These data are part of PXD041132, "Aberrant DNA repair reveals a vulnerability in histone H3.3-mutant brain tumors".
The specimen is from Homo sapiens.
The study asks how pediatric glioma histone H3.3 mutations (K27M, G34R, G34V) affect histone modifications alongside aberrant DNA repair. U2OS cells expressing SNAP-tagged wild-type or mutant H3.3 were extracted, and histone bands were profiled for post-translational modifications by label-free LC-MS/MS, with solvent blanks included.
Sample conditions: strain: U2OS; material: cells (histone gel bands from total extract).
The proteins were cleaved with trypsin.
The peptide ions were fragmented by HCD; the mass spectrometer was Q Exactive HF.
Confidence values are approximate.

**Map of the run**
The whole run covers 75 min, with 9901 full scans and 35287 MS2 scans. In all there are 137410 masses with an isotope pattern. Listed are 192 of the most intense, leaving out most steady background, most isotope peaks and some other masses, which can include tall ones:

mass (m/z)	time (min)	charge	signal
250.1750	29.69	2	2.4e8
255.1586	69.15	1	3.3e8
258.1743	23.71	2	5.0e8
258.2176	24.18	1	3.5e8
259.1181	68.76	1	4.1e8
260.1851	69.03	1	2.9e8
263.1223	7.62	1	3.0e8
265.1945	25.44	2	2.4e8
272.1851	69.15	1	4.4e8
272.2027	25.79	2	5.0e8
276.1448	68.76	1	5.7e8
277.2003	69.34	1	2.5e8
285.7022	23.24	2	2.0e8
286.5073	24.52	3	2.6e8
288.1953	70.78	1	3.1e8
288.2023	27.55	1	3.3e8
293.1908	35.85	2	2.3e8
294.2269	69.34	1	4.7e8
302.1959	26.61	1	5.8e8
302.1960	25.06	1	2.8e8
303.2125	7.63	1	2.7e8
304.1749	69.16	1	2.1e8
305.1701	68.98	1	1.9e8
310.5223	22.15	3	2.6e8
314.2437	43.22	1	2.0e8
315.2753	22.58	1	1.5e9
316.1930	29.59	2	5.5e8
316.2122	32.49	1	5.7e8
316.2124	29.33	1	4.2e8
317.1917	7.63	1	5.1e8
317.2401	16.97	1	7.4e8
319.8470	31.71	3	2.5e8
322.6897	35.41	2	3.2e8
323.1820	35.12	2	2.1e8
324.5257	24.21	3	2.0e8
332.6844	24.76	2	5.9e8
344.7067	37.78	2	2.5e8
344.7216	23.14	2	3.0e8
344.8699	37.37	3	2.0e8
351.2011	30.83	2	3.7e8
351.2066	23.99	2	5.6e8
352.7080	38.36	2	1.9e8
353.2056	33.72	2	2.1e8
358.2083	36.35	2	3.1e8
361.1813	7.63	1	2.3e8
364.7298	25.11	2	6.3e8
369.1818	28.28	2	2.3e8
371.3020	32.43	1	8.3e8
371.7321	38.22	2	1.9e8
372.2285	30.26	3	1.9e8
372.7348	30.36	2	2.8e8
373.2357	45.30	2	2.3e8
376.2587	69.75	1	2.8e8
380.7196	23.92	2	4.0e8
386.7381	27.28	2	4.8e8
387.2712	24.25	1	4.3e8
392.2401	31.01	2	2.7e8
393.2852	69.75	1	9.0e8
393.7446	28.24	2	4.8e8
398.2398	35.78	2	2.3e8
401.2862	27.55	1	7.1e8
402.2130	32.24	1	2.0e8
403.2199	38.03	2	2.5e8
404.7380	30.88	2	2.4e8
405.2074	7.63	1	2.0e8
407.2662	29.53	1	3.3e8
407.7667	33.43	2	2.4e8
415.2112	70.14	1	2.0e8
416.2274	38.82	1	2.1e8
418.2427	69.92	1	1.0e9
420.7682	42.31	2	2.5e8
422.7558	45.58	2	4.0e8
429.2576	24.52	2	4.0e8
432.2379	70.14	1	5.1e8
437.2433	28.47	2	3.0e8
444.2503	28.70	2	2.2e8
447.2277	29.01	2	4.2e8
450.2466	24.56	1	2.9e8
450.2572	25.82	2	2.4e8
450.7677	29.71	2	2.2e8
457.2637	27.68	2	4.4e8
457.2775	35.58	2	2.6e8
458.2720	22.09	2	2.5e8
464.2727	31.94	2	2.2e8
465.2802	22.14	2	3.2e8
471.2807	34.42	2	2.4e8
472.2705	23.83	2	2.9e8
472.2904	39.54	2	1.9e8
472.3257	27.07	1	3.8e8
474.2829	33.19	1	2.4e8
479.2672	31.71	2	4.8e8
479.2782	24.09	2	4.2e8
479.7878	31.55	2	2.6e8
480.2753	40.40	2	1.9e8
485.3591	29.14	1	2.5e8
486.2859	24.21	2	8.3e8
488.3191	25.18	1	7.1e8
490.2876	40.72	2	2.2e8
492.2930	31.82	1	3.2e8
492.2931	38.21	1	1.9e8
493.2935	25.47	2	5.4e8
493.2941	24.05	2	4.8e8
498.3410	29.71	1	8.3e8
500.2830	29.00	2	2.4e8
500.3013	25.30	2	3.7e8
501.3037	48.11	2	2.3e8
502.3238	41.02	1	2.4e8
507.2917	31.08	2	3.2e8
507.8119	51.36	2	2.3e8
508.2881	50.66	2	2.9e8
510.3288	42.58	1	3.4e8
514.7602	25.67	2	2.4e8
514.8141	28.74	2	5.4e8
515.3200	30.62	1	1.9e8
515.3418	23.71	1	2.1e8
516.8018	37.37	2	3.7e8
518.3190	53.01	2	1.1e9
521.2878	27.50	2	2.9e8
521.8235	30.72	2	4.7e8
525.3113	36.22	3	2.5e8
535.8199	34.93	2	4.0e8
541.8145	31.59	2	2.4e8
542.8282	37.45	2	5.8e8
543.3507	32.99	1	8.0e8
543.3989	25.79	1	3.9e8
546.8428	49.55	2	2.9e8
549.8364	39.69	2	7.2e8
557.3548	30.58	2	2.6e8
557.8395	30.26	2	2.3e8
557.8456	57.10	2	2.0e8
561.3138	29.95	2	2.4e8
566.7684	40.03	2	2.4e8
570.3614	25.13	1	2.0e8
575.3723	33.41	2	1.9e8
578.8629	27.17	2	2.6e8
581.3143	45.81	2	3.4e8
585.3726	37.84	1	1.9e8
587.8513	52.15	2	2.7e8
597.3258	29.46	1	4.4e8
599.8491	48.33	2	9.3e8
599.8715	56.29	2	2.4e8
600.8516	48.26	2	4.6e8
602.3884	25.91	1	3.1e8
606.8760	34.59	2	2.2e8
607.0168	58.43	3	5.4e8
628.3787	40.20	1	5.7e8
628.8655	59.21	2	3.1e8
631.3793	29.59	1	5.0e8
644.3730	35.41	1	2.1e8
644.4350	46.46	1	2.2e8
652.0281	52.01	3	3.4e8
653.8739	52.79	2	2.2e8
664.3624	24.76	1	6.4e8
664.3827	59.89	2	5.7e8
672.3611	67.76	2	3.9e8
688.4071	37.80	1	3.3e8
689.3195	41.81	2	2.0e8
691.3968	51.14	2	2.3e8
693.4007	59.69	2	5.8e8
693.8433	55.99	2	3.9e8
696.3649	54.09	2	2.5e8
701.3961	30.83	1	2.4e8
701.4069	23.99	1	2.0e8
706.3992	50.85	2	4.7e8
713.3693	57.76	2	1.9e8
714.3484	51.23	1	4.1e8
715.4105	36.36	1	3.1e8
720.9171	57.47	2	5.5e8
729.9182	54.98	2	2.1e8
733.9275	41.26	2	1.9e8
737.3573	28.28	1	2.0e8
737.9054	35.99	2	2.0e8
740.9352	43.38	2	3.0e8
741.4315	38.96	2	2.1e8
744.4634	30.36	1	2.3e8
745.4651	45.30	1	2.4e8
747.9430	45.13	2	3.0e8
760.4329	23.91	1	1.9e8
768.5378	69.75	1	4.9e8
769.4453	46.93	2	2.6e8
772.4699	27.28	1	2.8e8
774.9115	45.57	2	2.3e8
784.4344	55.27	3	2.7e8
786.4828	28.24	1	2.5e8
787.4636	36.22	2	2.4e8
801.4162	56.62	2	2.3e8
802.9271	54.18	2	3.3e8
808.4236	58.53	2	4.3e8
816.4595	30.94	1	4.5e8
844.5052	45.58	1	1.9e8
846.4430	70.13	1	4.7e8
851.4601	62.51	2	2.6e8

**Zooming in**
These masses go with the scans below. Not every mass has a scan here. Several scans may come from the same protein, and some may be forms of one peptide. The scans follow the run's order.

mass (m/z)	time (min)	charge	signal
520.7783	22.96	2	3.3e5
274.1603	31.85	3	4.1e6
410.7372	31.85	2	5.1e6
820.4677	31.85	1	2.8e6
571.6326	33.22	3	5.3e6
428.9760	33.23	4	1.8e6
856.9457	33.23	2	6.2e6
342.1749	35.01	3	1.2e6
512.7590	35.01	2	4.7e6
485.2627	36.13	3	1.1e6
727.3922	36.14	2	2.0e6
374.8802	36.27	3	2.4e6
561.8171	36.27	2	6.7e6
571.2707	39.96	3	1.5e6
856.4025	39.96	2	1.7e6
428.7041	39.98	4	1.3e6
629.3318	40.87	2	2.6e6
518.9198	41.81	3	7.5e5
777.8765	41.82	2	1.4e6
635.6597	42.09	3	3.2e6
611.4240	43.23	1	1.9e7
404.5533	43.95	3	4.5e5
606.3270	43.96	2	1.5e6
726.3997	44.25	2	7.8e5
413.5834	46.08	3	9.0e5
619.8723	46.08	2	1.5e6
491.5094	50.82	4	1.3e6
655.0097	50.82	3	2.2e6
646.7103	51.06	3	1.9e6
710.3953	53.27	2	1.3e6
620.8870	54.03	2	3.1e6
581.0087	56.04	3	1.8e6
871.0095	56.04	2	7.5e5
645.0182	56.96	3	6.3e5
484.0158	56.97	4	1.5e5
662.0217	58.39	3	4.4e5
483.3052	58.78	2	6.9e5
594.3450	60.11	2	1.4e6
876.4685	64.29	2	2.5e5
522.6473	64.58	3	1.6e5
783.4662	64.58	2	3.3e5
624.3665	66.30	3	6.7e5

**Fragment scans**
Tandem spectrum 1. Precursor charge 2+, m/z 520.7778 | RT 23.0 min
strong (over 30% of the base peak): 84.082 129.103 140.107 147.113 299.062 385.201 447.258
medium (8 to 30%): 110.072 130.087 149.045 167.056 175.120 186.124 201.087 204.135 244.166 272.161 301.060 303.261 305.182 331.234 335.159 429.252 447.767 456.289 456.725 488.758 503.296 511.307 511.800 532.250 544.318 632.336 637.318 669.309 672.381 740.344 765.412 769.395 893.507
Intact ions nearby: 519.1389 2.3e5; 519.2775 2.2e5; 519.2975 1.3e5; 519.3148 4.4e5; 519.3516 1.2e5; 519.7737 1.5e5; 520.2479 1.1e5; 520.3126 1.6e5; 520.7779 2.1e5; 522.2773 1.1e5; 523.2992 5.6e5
Fragment annotation: y1 147.113, y4 503.296, y5 632.336, y6 769.395, y6++ 385.201, b2 272.161, y1-H2O 129.103, y1-NH3 130.087, a2 244.166, immonium K-NH3 84.082, immonium H 110.072
Proposed sequence: K[+56.0262]SHEAREK
Estimated probability: 0.85
Alternative assignments: none
Source protein: Sorting and assembly machinery component 50 homolog (SAMM50, Q9Y512)

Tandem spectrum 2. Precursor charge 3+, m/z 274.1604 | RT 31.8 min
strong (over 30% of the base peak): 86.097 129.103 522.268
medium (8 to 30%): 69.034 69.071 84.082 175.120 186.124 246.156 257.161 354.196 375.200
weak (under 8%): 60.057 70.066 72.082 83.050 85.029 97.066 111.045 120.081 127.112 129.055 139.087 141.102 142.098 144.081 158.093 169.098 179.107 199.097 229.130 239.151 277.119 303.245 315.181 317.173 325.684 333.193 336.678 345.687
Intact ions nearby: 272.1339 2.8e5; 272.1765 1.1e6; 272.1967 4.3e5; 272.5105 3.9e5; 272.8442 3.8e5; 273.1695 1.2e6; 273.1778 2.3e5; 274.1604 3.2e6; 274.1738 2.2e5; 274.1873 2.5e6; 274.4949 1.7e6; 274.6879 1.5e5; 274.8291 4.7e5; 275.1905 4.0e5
Fragment annotation: y1 175.120, y2 246.156, y3 375.200, y4 522.268, y5++ 325.684, y6++ 354.196, y1-NH3 158.093, y2-NH3 229.130, y5-NH3++ 317.173, y6-NH3++ 345.687, b3-H2O++ 141.102, GK internal 186.124, FE internal 277.119, GKF internal 333.193, immonium K-NH3 84.082, immonium L/I 86.097, immonium F 120.081
Proposed sequence: IGKFEAR
Estimated probability: 0.99
Alternative assignments: none
Source protein: Eukaryotic translation initiation factor 3 subunit I (EIF3I, Q13347)

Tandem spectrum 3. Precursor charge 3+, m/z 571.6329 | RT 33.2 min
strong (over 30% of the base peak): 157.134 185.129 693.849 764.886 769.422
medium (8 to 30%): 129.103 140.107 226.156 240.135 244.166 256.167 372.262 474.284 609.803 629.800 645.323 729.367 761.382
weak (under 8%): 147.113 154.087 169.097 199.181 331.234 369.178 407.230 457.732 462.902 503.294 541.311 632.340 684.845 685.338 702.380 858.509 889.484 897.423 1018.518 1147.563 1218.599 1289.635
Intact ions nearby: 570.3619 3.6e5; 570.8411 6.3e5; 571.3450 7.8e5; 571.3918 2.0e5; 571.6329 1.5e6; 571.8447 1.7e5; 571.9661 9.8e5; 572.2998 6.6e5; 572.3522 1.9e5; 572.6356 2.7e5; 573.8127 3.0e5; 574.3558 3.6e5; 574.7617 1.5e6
Fragment annotation: y1 147.113, y4 503.294, y5 632.340, y6 761.382, y7 889.484, y8 1018.518, y9 1147.563, y10 1218.599, y10++ 609.803, y11 1289.635, y11++ 645.323, y12++ 693.849, y13++ 729.367, y14++ 764.886, b2 185.129, b3 256.167, y1-H2O 129.103, y12-H2O++ 684.845, y12-NH3++ 685.338, a2 157.134, AP internal 169.097, AAP internal 240.135, PAAE internal 369.178
Proposed sequence: ALAAPAAEEKEEAREK
Estimated probability: 0.99
Alternative assignments: none
Source protein: Large neutral amino acids transporter small subunit 1 (SLC7A5, Q01650)

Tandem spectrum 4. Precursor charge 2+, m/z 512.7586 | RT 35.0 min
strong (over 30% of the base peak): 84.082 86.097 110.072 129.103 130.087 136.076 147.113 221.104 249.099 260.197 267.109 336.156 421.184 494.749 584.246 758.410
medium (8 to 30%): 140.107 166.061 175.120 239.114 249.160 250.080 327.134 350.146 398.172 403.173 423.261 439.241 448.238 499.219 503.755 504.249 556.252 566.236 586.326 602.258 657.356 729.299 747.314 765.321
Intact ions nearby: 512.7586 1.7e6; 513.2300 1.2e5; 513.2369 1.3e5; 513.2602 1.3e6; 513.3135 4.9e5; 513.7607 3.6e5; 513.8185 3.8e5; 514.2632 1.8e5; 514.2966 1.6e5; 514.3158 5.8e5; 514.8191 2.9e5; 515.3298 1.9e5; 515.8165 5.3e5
Fragment annotation: y1 147.113, y2 260.197, y3 423.261, y4 586.326, y5 657.356, y6 758.410, y7++ 448.238, b2 267.109, b5 602.258, b6 765.321, y1-H2O 129.103, y1-NH3 130.087, b2-H2O 249.099, b3-H2O 350.146, b4-H2O 421.184, b5-H2O 584.246, b6-H2O 747.314, a2 239.114, p-H2O++ 503.755, p-NH3++ 504.249, YY internal 327.134, TAY internal 336.156, AYY internal 398.172, TAYY internal 499.219, immonium K-NH3 84.082, immonium L/I 86.097, immonium H 110.072, immonium Y 136.076
Proposed sequence: EHTAYYIK
Estimated probability: 0.99
Alternative assignments: none
Source protein: Cytochrome b-c1 complex subunit 1, mitochondrial (UQCRC1, P31930)

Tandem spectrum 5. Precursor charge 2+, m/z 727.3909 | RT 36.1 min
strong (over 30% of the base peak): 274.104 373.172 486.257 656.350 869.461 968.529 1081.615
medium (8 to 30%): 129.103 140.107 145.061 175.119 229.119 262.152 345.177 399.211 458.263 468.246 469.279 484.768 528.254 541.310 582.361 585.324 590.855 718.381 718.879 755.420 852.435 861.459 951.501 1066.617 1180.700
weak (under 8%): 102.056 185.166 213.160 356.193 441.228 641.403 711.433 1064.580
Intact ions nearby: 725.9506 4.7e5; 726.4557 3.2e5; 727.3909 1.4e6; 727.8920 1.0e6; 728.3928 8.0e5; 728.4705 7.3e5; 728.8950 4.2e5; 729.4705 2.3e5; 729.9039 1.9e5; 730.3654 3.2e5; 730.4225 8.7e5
Fragment annotation: y1 175.119, y2 262.152, y3 399.211, y4 528.254, y5 656.350, y6 755.420, y7 869.461, y8 968.529, y8++ 484.768, y9 1081.615, y9++ 541.310, b2 145.061, b3 274.104, b4 373.172, b5 486.257, b6 585.324, y7-NH3 852.435, y8-NH3 951.501, y9-NH3 1064.580, b5-H2O 468.246, a4 345.177, a5 458.263, p-H2O++ 718.381, p-NH3++ 718.879, VL-CO internal 185.166, VL internal 213.160, EV internal 229.119, immonium E 102.056
Proposed sequence: SGEVLVNVKEHSR
Estimated probability: 0.99
Alternative assignments: none
Source protein: Eukaryotic translation initiation factor 3 subunit I (EIF3I, Q13347)

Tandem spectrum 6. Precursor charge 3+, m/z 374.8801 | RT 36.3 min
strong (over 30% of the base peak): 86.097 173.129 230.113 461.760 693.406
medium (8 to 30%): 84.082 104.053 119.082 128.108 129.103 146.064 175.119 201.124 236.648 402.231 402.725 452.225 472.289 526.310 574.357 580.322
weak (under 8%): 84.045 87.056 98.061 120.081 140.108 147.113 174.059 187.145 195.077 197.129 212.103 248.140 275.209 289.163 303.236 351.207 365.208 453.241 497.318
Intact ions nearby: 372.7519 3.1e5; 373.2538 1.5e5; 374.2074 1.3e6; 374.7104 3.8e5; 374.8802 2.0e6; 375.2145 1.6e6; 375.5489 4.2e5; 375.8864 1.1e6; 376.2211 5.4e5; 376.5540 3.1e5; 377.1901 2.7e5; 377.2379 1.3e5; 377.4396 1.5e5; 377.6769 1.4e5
Fragment annotation: y1 175.119, y2 289.163, y3 452.225, y4 580.322, y5 693.406, y7++ 461.760, b2 201.124, y6-NH3++ 402.725, a2 173.129, TQ-H2O internal 212.103, TQ internal 230.113, immonium Q-NH3 84.045, immonium K-NH3 84.082, immonium L/I 86.097, immonium N 87.056
Proposed sequence: SITQIKYNR
Estimated probability: 0.99
Alternative assignments: none
Source protein: Eukaryotic translation initiation factor 3 subunit I (EIF3I, Q13347)

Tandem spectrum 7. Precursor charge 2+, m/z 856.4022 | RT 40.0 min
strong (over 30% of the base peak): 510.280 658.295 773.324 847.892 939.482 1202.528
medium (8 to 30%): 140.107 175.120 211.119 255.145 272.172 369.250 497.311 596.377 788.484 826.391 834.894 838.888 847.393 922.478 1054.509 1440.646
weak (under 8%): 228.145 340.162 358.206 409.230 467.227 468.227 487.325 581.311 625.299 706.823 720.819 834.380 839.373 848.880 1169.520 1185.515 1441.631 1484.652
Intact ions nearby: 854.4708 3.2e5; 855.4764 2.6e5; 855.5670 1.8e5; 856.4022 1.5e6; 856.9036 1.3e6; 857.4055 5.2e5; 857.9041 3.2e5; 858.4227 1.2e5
Fragment annotation: y1 175.120, y2 272.172, y3 409.230, y4 510.280, y5 625.299, y7 939.482, y8 1054.509, y11 1484.652, b2 228.145, b5 658.295, b6 773.324, b9 1202.528, b11 1440.646, b11++ 720.819, y2-NH3 255.145, b2-NH3 211.119, b3-NH3 340.162, p-H2O++ 847.393, p-NH3++ 847.892
Proposed sequence: AREWDDWKDTHPR
Estimated probability: 0.99
Alternative assignments: none
Source protein: Immunoglobulin-binding protein 1 (IGBP1, P78318) (or a close relative)

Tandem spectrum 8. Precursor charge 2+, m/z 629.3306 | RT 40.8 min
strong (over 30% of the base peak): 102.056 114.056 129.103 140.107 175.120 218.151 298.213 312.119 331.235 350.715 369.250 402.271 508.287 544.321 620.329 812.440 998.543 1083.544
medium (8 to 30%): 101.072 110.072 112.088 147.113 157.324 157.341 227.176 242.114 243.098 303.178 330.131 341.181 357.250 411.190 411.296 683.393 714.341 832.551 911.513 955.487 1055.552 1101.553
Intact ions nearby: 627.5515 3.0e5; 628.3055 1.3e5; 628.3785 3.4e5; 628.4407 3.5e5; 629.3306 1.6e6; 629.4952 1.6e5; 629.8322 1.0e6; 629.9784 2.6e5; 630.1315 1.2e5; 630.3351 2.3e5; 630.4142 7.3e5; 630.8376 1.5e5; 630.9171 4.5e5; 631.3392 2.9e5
Fragment annotation: y1 175.120, y2 303.178, y4 544.321, y5++ 350.715, y8++ 508.287, b1 114.056, b2 243.098, b3 330.131, b6 714.341, b8 955.487, b9 1083.544, y5-NH3 683.393, y6-NH3 812.440, y7-NH3 911.513, y8-NH3 998.543, b3-H2O 312.119, b4-H2O 411.190, a9 1055.552, p-H2O++ 620.329, immonium Q 101.072, immonium E 102.056, immonium R-NH3 112.088
Proposed sequence: [+42.0106]-AESVERLQQR
Estimated probability: 0.99
Alternative assignments: none
Source protein: Ubiquitin-like modifier-activating enzyme 5 (UBA5, Q9GZZ9)

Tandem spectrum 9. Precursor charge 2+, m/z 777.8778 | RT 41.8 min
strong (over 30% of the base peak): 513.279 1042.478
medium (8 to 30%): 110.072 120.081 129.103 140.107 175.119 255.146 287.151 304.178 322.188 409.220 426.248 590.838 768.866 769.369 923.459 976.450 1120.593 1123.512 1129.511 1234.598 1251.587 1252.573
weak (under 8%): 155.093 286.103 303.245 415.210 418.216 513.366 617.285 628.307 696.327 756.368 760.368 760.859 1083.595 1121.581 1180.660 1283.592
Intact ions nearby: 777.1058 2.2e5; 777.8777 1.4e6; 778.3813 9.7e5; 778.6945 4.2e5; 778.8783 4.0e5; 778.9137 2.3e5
Fragment annotation: y1 175.119, y4 426.248, y5 513.279, y6 628.307, y7 756.368, y9 976.450, y10 1123.512, y11 1251.587, b2 304.178, b8 1042.478, b9 1129.511, b11 1283.592, y2-NH3 255.146, y4-NH3 409.220, y11-H2O++ 617.285, b2-NH3 287.151, b3-NH3 415.210, p-H2O++ 768.866, p-NH3++ 769.369, immonium F 120.081
Proposed sequence: FRQFGYQDSPGPR
Estimated probability: 0.99
Alternative assignments: none
Source protein: Zinc finger protein 24 (ZNF24, P17028)

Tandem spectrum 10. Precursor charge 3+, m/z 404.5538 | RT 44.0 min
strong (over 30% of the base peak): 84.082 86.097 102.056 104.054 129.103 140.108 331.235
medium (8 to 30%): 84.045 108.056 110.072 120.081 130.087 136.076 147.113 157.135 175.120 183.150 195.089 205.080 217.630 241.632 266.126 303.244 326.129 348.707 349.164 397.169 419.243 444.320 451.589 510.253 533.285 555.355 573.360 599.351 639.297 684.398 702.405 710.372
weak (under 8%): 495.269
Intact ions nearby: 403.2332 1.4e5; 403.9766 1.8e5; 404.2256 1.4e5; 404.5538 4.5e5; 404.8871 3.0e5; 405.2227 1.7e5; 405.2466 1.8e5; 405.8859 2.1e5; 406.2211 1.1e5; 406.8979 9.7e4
Fragment annotation: y1 147.113, y2 331.235, y3 444.320, y4 573.360, y5 702.405, b3 326.129, b4 397.169, b5 510.253, b6 639.297, y1-H2O 129.103, y1-NH3 130.087, y4-H2O 555.355, y5-H2O 684.398, GH internal 195.089, GHA internal 266.126, immonium E-H2O 84.045, immonium K-NH3 84.082, immonium L/I 86.097, immonium E 102.056, immonium M 104.054, immonium H 110.072
Proposed sequence: MGHALEEIK[+56.0262]K
Estimated probability: 0.90
Alternative assignments: none
Source protein: KH domain-containing, RNA-binding, signal transduction-associated protein 3 (KHDRBS3, O75525)

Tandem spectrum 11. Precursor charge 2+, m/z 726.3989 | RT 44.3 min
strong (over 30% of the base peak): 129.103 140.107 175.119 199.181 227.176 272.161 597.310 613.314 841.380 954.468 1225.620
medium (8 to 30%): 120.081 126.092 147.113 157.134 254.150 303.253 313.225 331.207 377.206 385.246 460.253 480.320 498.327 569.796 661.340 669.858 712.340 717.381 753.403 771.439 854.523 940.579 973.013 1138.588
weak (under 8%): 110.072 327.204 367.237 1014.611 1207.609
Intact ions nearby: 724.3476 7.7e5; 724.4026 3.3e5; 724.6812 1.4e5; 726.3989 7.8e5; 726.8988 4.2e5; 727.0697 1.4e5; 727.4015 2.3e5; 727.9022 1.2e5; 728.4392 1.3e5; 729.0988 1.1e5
Fragment annotation: nothing assigned
Proposed sequence: no confident match

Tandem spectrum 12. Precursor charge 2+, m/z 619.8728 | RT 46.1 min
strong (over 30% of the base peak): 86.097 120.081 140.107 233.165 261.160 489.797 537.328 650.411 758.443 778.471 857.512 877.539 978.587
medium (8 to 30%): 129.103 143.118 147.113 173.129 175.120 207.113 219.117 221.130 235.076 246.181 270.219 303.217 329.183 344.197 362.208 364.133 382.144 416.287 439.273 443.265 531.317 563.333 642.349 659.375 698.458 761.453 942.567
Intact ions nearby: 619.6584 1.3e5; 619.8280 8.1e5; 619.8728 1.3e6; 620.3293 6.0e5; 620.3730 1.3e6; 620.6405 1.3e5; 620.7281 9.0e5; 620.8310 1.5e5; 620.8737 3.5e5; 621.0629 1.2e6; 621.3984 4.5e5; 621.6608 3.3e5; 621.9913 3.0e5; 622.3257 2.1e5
Fragment annotation: y1 175.120, y2 303.217, y4 537.328, y5 650.411, y6 778.471, y7 877.539, y7++ 439.273, y8 978.587, y8++ 489.797, y9++ 563.333, b2 261.160, b3 362.208, b3-H2O 344.197, b4-H2O 443.265, a2 233.165, TVQ internal 329.183, immonium L/I 86.097, immonium F 120.081
Proposed sequence: LFTVQIPHKR
Estimated probability: 0.99
Alternative assignments: none
Source protein: Guanine nucleotide-exchange factor SEC12 (PREB, Q9HCU5)

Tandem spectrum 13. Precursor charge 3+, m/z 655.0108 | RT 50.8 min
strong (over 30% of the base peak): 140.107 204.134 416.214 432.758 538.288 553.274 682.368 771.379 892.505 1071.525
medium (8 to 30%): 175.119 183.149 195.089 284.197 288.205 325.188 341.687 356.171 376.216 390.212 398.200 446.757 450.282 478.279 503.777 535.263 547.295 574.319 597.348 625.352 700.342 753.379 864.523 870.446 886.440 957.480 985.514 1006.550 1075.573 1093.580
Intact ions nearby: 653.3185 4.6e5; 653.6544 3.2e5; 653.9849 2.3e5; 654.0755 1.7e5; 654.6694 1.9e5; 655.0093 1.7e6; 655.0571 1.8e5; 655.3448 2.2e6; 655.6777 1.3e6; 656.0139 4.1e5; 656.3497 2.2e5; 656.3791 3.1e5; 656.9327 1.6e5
Fragment annotation: y2 204.134, y4 416.214, y5 553.274, y6 700.342, y7 771.379, y8 870.446, y9 957.480, y10 1071.525, b2 284.197, b4 478.279, b5 625.352, b6 682.368, b6++ 341.687, b7++ 390.212, b8 892.505, b8++ 446.757, b9 1006.550, b9++ 503.777, b10 1093.580, b10++ 547.295, y4-H2O 398.200, y5-H2O 535.263, b10-H2O 1075.573, b10-H2O++ 538.288, a4 450.282, a5 597.348, GH internal 195.089, PIN internal 325.188, AFH internal 356.171
Proposed sequence: VK[+56.0262]GHFGPINSVAFHPDGK
Estimated probability: 0.85
Alternative assignments: none
Source protein: Eukaryotic translation initiation factor 3 subunit I (EIF3I, Q13347)

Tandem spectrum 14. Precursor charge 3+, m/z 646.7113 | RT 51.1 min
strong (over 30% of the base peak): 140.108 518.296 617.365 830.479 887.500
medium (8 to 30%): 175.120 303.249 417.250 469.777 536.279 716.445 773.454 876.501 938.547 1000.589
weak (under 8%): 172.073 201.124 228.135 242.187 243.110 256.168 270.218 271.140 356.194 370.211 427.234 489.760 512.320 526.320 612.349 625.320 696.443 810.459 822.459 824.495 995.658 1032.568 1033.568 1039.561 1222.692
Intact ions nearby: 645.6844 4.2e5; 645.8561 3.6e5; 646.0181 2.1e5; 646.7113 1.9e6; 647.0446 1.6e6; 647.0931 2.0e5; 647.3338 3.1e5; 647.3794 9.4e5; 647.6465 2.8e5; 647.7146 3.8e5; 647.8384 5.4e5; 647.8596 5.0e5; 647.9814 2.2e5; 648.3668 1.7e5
Fragment annotation: y1 175.120, y3 417.250, y4 518.296, y5 617.365, y7 773.454, y8 830.479, y9 887.500, y10 1000.589, b2 242.187, b5 512.320, b6 696.443, b8 824.495, b9 938.547, b9++ 469.777, b10++ 526.320, b13 1222.692, NG internal 172.073, VT internal 201.124, NL internal 228.135, AGN internal 243.110, K[+56.0262]A internal 256.168, VNG internal 271.140, NGK[+56.0262] internal 356.194, GK[+56.0262]AG internal 370.211, NGK[+56.0262]A internal 427.234
Proposed sequence: IKVNGK[+56.0262]AGNLGGGVVTIER
Estimated probability: 0.90
Alternative assignments: none
Source protein: Large ribosomal subunit protein eL22 (RPL22, P35268)

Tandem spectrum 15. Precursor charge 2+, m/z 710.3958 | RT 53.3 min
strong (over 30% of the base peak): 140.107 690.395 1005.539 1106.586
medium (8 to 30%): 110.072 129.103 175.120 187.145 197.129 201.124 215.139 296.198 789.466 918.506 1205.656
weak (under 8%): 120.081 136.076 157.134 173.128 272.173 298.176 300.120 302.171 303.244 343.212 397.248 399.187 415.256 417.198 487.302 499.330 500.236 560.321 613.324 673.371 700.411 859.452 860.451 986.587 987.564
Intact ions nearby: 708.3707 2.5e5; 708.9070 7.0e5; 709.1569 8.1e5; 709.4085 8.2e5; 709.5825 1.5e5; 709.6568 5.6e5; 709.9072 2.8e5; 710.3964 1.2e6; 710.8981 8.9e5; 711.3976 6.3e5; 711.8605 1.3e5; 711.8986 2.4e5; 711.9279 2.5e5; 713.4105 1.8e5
Fragment annotation: y1 175.120, y5 690.395, y6 789.466, y7 918.506, y8 1005.539, y9 1106.586, y10 1205.656, b2 215.139, b4 415.256, y5-NH3 673.371, b2-H2O 197.129, b3-H2O 296.198, b4-H2O 397.248, b6-H2O 613.324, a2 187.145, TV-CO internal 173.128, TV internal 201.124, TVT internal 302.171, VTSE internal 417.198, immonium F 120.081
Proposed sequence: ITVTSEVPFSK[+56.0262]R
Estimated probability: 0.90
Alternative assignments: none
Source protein: Large ribosomal subunit protein eL22 (RPL22, P35268)

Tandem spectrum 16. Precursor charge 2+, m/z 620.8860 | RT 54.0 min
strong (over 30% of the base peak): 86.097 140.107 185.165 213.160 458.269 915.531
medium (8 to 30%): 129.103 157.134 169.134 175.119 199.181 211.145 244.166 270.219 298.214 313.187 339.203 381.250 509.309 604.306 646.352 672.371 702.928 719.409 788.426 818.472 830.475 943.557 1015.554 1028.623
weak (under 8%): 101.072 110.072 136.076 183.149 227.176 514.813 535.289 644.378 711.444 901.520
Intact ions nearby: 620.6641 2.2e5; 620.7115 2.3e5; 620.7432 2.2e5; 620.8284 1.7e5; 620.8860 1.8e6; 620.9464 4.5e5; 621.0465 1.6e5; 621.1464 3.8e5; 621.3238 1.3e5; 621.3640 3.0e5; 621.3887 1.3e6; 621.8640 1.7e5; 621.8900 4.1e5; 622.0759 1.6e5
Fragment annotation: y1 175.119, y6 646.352, y7 830.475, y8 943.557, b2 298.214, a1 157.134, a2 270.219, immonium L/I 86.097
Proposed sequence: K[+56.0262]LIK[+56.0262]SLEAAR
Estimated probability: 0.35
Alternative assignments: none
Source protein: Eukaryotic peptide chain release factor subunit 1 (ETF1, P62495), if the peptide is right

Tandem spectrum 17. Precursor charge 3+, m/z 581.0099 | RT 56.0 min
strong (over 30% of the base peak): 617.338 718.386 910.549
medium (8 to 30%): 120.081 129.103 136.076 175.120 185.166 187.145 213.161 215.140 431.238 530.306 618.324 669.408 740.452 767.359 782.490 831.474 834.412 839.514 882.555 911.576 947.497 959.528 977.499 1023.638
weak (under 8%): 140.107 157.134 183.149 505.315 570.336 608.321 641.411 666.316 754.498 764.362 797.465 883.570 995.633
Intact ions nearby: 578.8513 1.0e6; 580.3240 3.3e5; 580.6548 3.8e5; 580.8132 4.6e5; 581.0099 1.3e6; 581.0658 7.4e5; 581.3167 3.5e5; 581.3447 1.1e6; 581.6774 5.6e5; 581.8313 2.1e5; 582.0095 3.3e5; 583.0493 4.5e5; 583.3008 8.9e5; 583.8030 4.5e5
Fragment annotation: y1 175.120, y3 431.238, y4 530.306, y5 617.338, y6 718.386, y7 831.474, y9 959.528, b5 570.336, b6 669.408, b7 782.490, b8 839.514, b9 910.549, b10 1023.638, a6 641.411, a7 754.498, a9 882.555, VL-CO internal 185.166, IT-CO internal 187.145, VL internal 213.161, IT internal 215.140
Proposed sequence: VNRLSVLGAITSVQQR
Estimated probability: 0.99
Alternative assignments: none
Source protein: Eukaryotic peptide chain release factor subunit 1 (ETF1, P62495)

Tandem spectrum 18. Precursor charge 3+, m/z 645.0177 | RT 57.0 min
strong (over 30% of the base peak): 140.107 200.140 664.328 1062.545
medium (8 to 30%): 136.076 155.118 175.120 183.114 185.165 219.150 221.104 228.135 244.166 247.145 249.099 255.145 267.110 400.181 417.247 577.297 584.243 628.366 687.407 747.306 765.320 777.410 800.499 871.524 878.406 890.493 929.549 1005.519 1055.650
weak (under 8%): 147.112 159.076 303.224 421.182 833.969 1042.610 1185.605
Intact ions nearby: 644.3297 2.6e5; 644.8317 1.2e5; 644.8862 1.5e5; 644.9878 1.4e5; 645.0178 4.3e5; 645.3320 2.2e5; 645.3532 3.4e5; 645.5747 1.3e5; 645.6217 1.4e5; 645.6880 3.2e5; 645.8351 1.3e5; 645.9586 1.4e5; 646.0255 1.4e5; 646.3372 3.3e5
Against scan 4, the neutral mass is about 908.53 Da heavier. Shared peaks include scan 4's b2, b6 and y1.
Fragment annotation: y1 147.112, y2 244.166, y6 687.407, y7 800.499, y8 871.524, y9 1055.650, y14++ 833.969, b2 267.110, b6 765.320, b7 878.406, b8 1062.545, b2-H2O 249.099, b4-H2O 421.182, b5-H2O 584.243, b6-H2O 747.306, immonium Y 136.076
Proposed sequence: EHTAYYIK[+56.0262]ALSKDLPK
Estimated probability: 0.90
Alternative assignments: none
Source protein: Cytochrome b-c1 complex subunit 1, mitochondrial (UQCRC1, P31930)

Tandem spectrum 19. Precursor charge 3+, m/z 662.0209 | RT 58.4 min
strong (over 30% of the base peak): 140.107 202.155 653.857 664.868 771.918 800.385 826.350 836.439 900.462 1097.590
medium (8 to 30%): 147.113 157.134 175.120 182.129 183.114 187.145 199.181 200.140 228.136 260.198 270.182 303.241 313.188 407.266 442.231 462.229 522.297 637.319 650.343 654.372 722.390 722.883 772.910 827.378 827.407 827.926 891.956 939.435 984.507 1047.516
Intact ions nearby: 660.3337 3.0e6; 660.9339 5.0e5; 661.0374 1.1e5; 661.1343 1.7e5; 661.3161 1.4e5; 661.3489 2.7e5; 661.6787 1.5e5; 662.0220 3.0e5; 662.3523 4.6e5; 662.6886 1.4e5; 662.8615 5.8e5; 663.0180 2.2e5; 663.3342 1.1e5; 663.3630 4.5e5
Fragment annotation: y1 175.120, y4 462.229, y11++ 664.868, y12++ 722.390, y13++ 771.918, y14++ 836.439, y15++ 900.462, b2 313.188, b3 442.231, y14-NH3++ 827.926, y15-NH3++ 891.956, a1 157.134
Proposed sequence: K[+56.0262]QEVDLQQLIRDSAER
Estimated probability: 0.40
Alternative assignments: none
Source protein: Gasdermin-E (GSDME, O60443), if the peptide is right

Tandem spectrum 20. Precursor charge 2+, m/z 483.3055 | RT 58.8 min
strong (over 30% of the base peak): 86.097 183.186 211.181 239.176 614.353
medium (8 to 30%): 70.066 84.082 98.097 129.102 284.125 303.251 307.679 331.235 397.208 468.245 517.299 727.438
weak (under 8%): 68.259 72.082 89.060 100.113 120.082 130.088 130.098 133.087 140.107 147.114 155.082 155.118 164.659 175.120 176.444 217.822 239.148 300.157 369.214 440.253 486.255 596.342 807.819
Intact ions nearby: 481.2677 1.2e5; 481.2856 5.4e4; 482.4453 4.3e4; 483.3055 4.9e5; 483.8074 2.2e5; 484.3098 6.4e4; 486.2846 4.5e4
Fragment annotation: nothing assigned
Proposed sequence: not identified

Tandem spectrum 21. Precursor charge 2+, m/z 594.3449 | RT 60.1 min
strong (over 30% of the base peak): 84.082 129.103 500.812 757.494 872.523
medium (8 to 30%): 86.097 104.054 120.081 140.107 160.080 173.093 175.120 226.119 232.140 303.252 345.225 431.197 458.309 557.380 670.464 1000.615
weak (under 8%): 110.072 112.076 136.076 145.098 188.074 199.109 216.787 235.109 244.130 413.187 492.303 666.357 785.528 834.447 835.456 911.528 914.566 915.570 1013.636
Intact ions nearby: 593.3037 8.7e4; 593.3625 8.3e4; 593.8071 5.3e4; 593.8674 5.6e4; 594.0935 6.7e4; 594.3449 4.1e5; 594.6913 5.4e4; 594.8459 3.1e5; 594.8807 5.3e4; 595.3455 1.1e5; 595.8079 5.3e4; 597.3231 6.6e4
Fragment annotation: nothing assigned
Proposed sequence: not identified

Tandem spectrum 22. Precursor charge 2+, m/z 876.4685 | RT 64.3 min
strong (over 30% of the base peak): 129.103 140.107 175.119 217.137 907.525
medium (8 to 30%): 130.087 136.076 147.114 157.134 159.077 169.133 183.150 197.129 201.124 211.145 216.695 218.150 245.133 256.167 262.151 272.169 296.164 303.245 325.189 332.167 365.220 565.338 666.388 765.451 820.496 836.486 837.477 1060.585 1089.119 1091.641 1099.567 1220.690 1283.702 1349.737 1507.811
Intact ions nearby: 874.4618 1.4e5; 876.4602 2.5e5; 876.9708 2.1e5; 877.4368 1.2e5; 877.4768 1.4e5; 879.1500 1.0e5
Fragment annotation: y1 147.114, y2 218.150, y3 365.220, y5 565.338, y6 666.388, y7 765.451, y8 836.486, y9 907.525, y10 1091.641, y11 1220.690, y12 1349.737, y14 1507.811, b2 245.133, b3 332.167, y1-H2O 129.103, y1-NH3 130.087, y2-NH3 201.124, a2 217.137, SA internal 159.077, K[+56.0262]A internal 256.167
Proposed sequence: MLSAEEK[+56.0262]AAVTSLFAK
Estimated probability: 0.90
Alternative assignments: none
Source protein: Hemoglobin fetal subunit beta (P02081, Bos taurus) (or a close relative), a common contaminant

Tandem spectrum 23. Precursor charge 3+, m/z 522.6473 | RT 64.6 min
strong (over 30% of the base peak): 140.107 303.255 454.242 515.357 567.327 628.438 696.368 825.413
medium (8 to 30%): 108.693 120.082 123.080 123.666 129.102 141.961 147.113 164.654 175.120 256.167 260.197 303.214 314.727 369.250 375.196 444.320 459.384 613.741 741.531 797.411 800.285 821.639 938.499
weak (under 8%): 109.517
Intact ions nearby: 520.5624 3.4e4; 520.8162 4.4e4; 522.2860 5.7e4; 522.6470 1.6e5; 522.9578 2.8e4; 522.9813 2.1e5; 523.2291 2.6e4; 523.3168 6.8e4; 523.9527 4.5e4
Fragment annotation: y1 147.113, y2 260.197, y3 444.320, y4 515.357, y5 628.438, y5++ 314.727, y6 741.531, b4 454.242, b5 567.327, b6 696.368, b7 825.413, b8 938.499, y1-H2O 129.102, AK[+56.0262] internal 256.167, LAK[+56.0262] internal 369.250
Proposed sequence: ARPELEELLAK[+56.0262]LK
Estimated probability: 0.90
Alternative assignments: none
Source protein: Large ribosomal subunit protein mL48 (MRPL48, Q96GC5)

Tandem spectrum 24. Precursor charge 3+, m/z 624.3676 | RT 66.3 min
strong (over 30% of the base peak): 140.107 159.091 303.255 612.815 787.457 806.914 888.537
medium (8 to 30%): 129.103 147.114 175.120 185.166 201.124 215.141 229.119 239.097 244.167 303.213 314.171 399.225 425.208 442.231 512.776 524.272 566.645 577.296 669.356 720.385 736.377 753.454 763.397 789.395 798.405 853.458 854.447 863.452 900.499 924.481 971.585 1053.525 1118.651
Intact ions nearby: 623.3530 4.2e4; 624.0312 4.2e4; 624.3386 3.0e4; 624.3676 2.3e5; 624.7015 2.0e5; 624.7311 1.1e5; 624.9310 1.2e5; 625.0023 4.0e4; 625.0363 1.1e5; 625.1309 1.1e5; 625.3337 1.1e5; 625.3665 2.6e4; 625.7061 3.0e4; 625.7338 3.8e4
Fragment annotation: y1 147.114, y7 787.457, y8 971.585, y9 1118.651, b6 753.454, y1-H2O 129.103, a2 185.166
Proposed sequence: IVQEK[+56.0262]VFK[+56.0262]GLDLLEK
Estimated probability: 0.35
Alternative assignments: none
Source protein: Immunoglobulin-binding protein 1 (IGBP1, P78318), if the peptide is right

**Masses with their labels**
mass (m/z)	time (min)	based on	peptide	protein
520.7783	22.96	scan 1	K[+56.0262]SHEAREK	SAMM50
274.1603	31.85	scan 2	IGKFEAR	EIF3I
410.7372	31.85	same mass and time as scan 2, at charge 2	IGKFEAR	EIF3I
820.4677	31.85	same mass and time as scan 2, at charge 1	IGKFEAR	EIF3I
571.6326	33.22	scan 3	ALAAPAAEEKEEAREK	SLC7A5
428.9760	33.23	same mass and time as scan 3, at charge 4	ALAAPAAEEKEEAREK	SLC7A5
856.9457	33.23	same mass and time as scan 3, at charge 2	ALAAPAAEEKEEAREK	SLC7A5
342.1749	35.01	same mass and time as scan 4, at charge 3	EHTAYYIK	UQCRC1
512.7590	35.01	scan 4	EHTAYYIK	UQCRC1
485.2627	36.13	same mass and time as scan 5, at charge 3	SGEVLVNVKEHSR	EIF3I
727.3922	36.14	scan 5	SGEVLVNVKEHSR	EIF3I
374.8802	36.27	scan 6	SITQIKYNR	EIF3I
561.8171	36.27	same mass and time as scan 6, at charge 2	SITQIKYNR	EIF3I
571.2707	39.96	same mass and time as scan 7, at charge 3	AREWDDWKDTHPR	IGBP1 (or a close relative)
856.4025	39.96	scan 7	AREWDDWKDTHPR	IGBP1 (or a close relative)
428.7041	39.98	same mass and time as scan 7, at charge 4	AREWDDWKDTHPR	IGBP1 (or a close relative)
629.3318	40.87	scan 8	[+42.0106]-AESVERLQQR	UBA5
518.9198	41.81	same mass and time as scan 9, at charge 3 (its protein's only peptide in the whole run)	FRQFGYQDSPGPR	ZNF24 (rests on one peptide)
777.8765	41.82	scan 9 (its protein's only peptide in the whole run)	FRQFGYQDSPGPR	ZNF24 (rests on one peptide)
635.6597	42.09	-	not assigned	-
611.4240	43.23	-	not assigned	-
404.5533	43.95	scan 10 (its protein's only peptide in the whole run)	MGHALEEIK[+56.0262]K	KHDRBS3 (rests on one peptide)
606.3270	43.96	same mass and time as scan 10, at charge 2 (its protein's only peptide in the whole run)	MGHALEEIK[+56.0262]K	KHDRBS3 (rests on one peptide)
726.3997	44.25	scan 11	not assigned	-
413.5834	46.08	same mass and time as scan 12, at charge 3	LFTVQIPHKR	PREB
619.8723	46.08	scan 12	LFTVQIPHKR	PREB
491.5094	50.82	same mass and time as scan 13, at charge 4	VK[+56.0262]GHFGPINSVAFHPDGK	EIF3I
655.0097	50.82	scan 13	VK[+56.0262]GHFGPINSVAFHPDGK	EIF3I
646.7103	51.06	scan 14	IKVNGK[+56.0262]AGNLGGGVVTIER	RPL22
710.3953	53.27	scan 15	ITVTSEVPFSK[+56.0262]R	RPL22
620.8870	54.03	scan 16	K[+56.0262]LIK[+56.0262]SLEAAR (only a guess)	ETF1, if the peptide is right
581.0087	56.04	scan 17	VNRLSVLGAITSVQQR	ETF1
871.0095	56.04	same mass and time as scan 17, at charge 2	VNRLSVLGAITSVQQR	ETF1
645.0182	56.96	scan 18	EHTAYYIK[+56.0262]ALSKDLPK	UQCRC1
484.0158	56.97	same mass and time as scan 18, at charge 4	EHTAYYIK[+56.0262]ALSKDLPK	UQCRC1
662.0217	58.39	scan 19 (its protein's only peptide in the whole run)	K[+56.0262]QEVDLQQLIRDSAER (only a guess)	GSDME, if the peptide is right (rests on one peptide)
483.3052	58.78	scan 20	not assigned	-
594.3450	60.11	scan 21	not assigned	-
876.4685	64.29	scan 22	MLSAEEK[+56.0262]AAVTSLFAK	Hemoglobin fetal subunit beta (P02081) of Bos taurus (or a close relative), a contaminant
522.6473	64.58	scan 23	ARPELEELLAK[+56.0262]LK	MRPL48
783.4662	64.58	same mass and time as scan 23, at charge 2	ARPELEELLAK[+56.0262]LK	MRPL48
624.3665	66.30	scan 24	IVQEK[+56.0262]VFK[+56.0262]GLDLLEK (only a guess)	IGBP1, if the peptide is right

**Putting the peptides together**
- Scans 2, 5, 6 and 13: 4 peptides of Eukaryotic translation initiation factor 3 subunit I (EIF3I, Q13347). These scans cover residues 12-20, 177-189, 262-268 and 281-298 of its 325 residues.
- Scans 4 and 18: 2 peptides of Cytochrome b-c1 complex subunit 1, mitochondrial (UQCRC1, P31930). These scans cover residues 127-142 of its 480 residues.
- Scans 14 and 15: 2 peptides of Large ribosomal subunit protein eL22 (RPL22, P35268). These scans cover residues 47-65 and 70-81 of its 128 residues.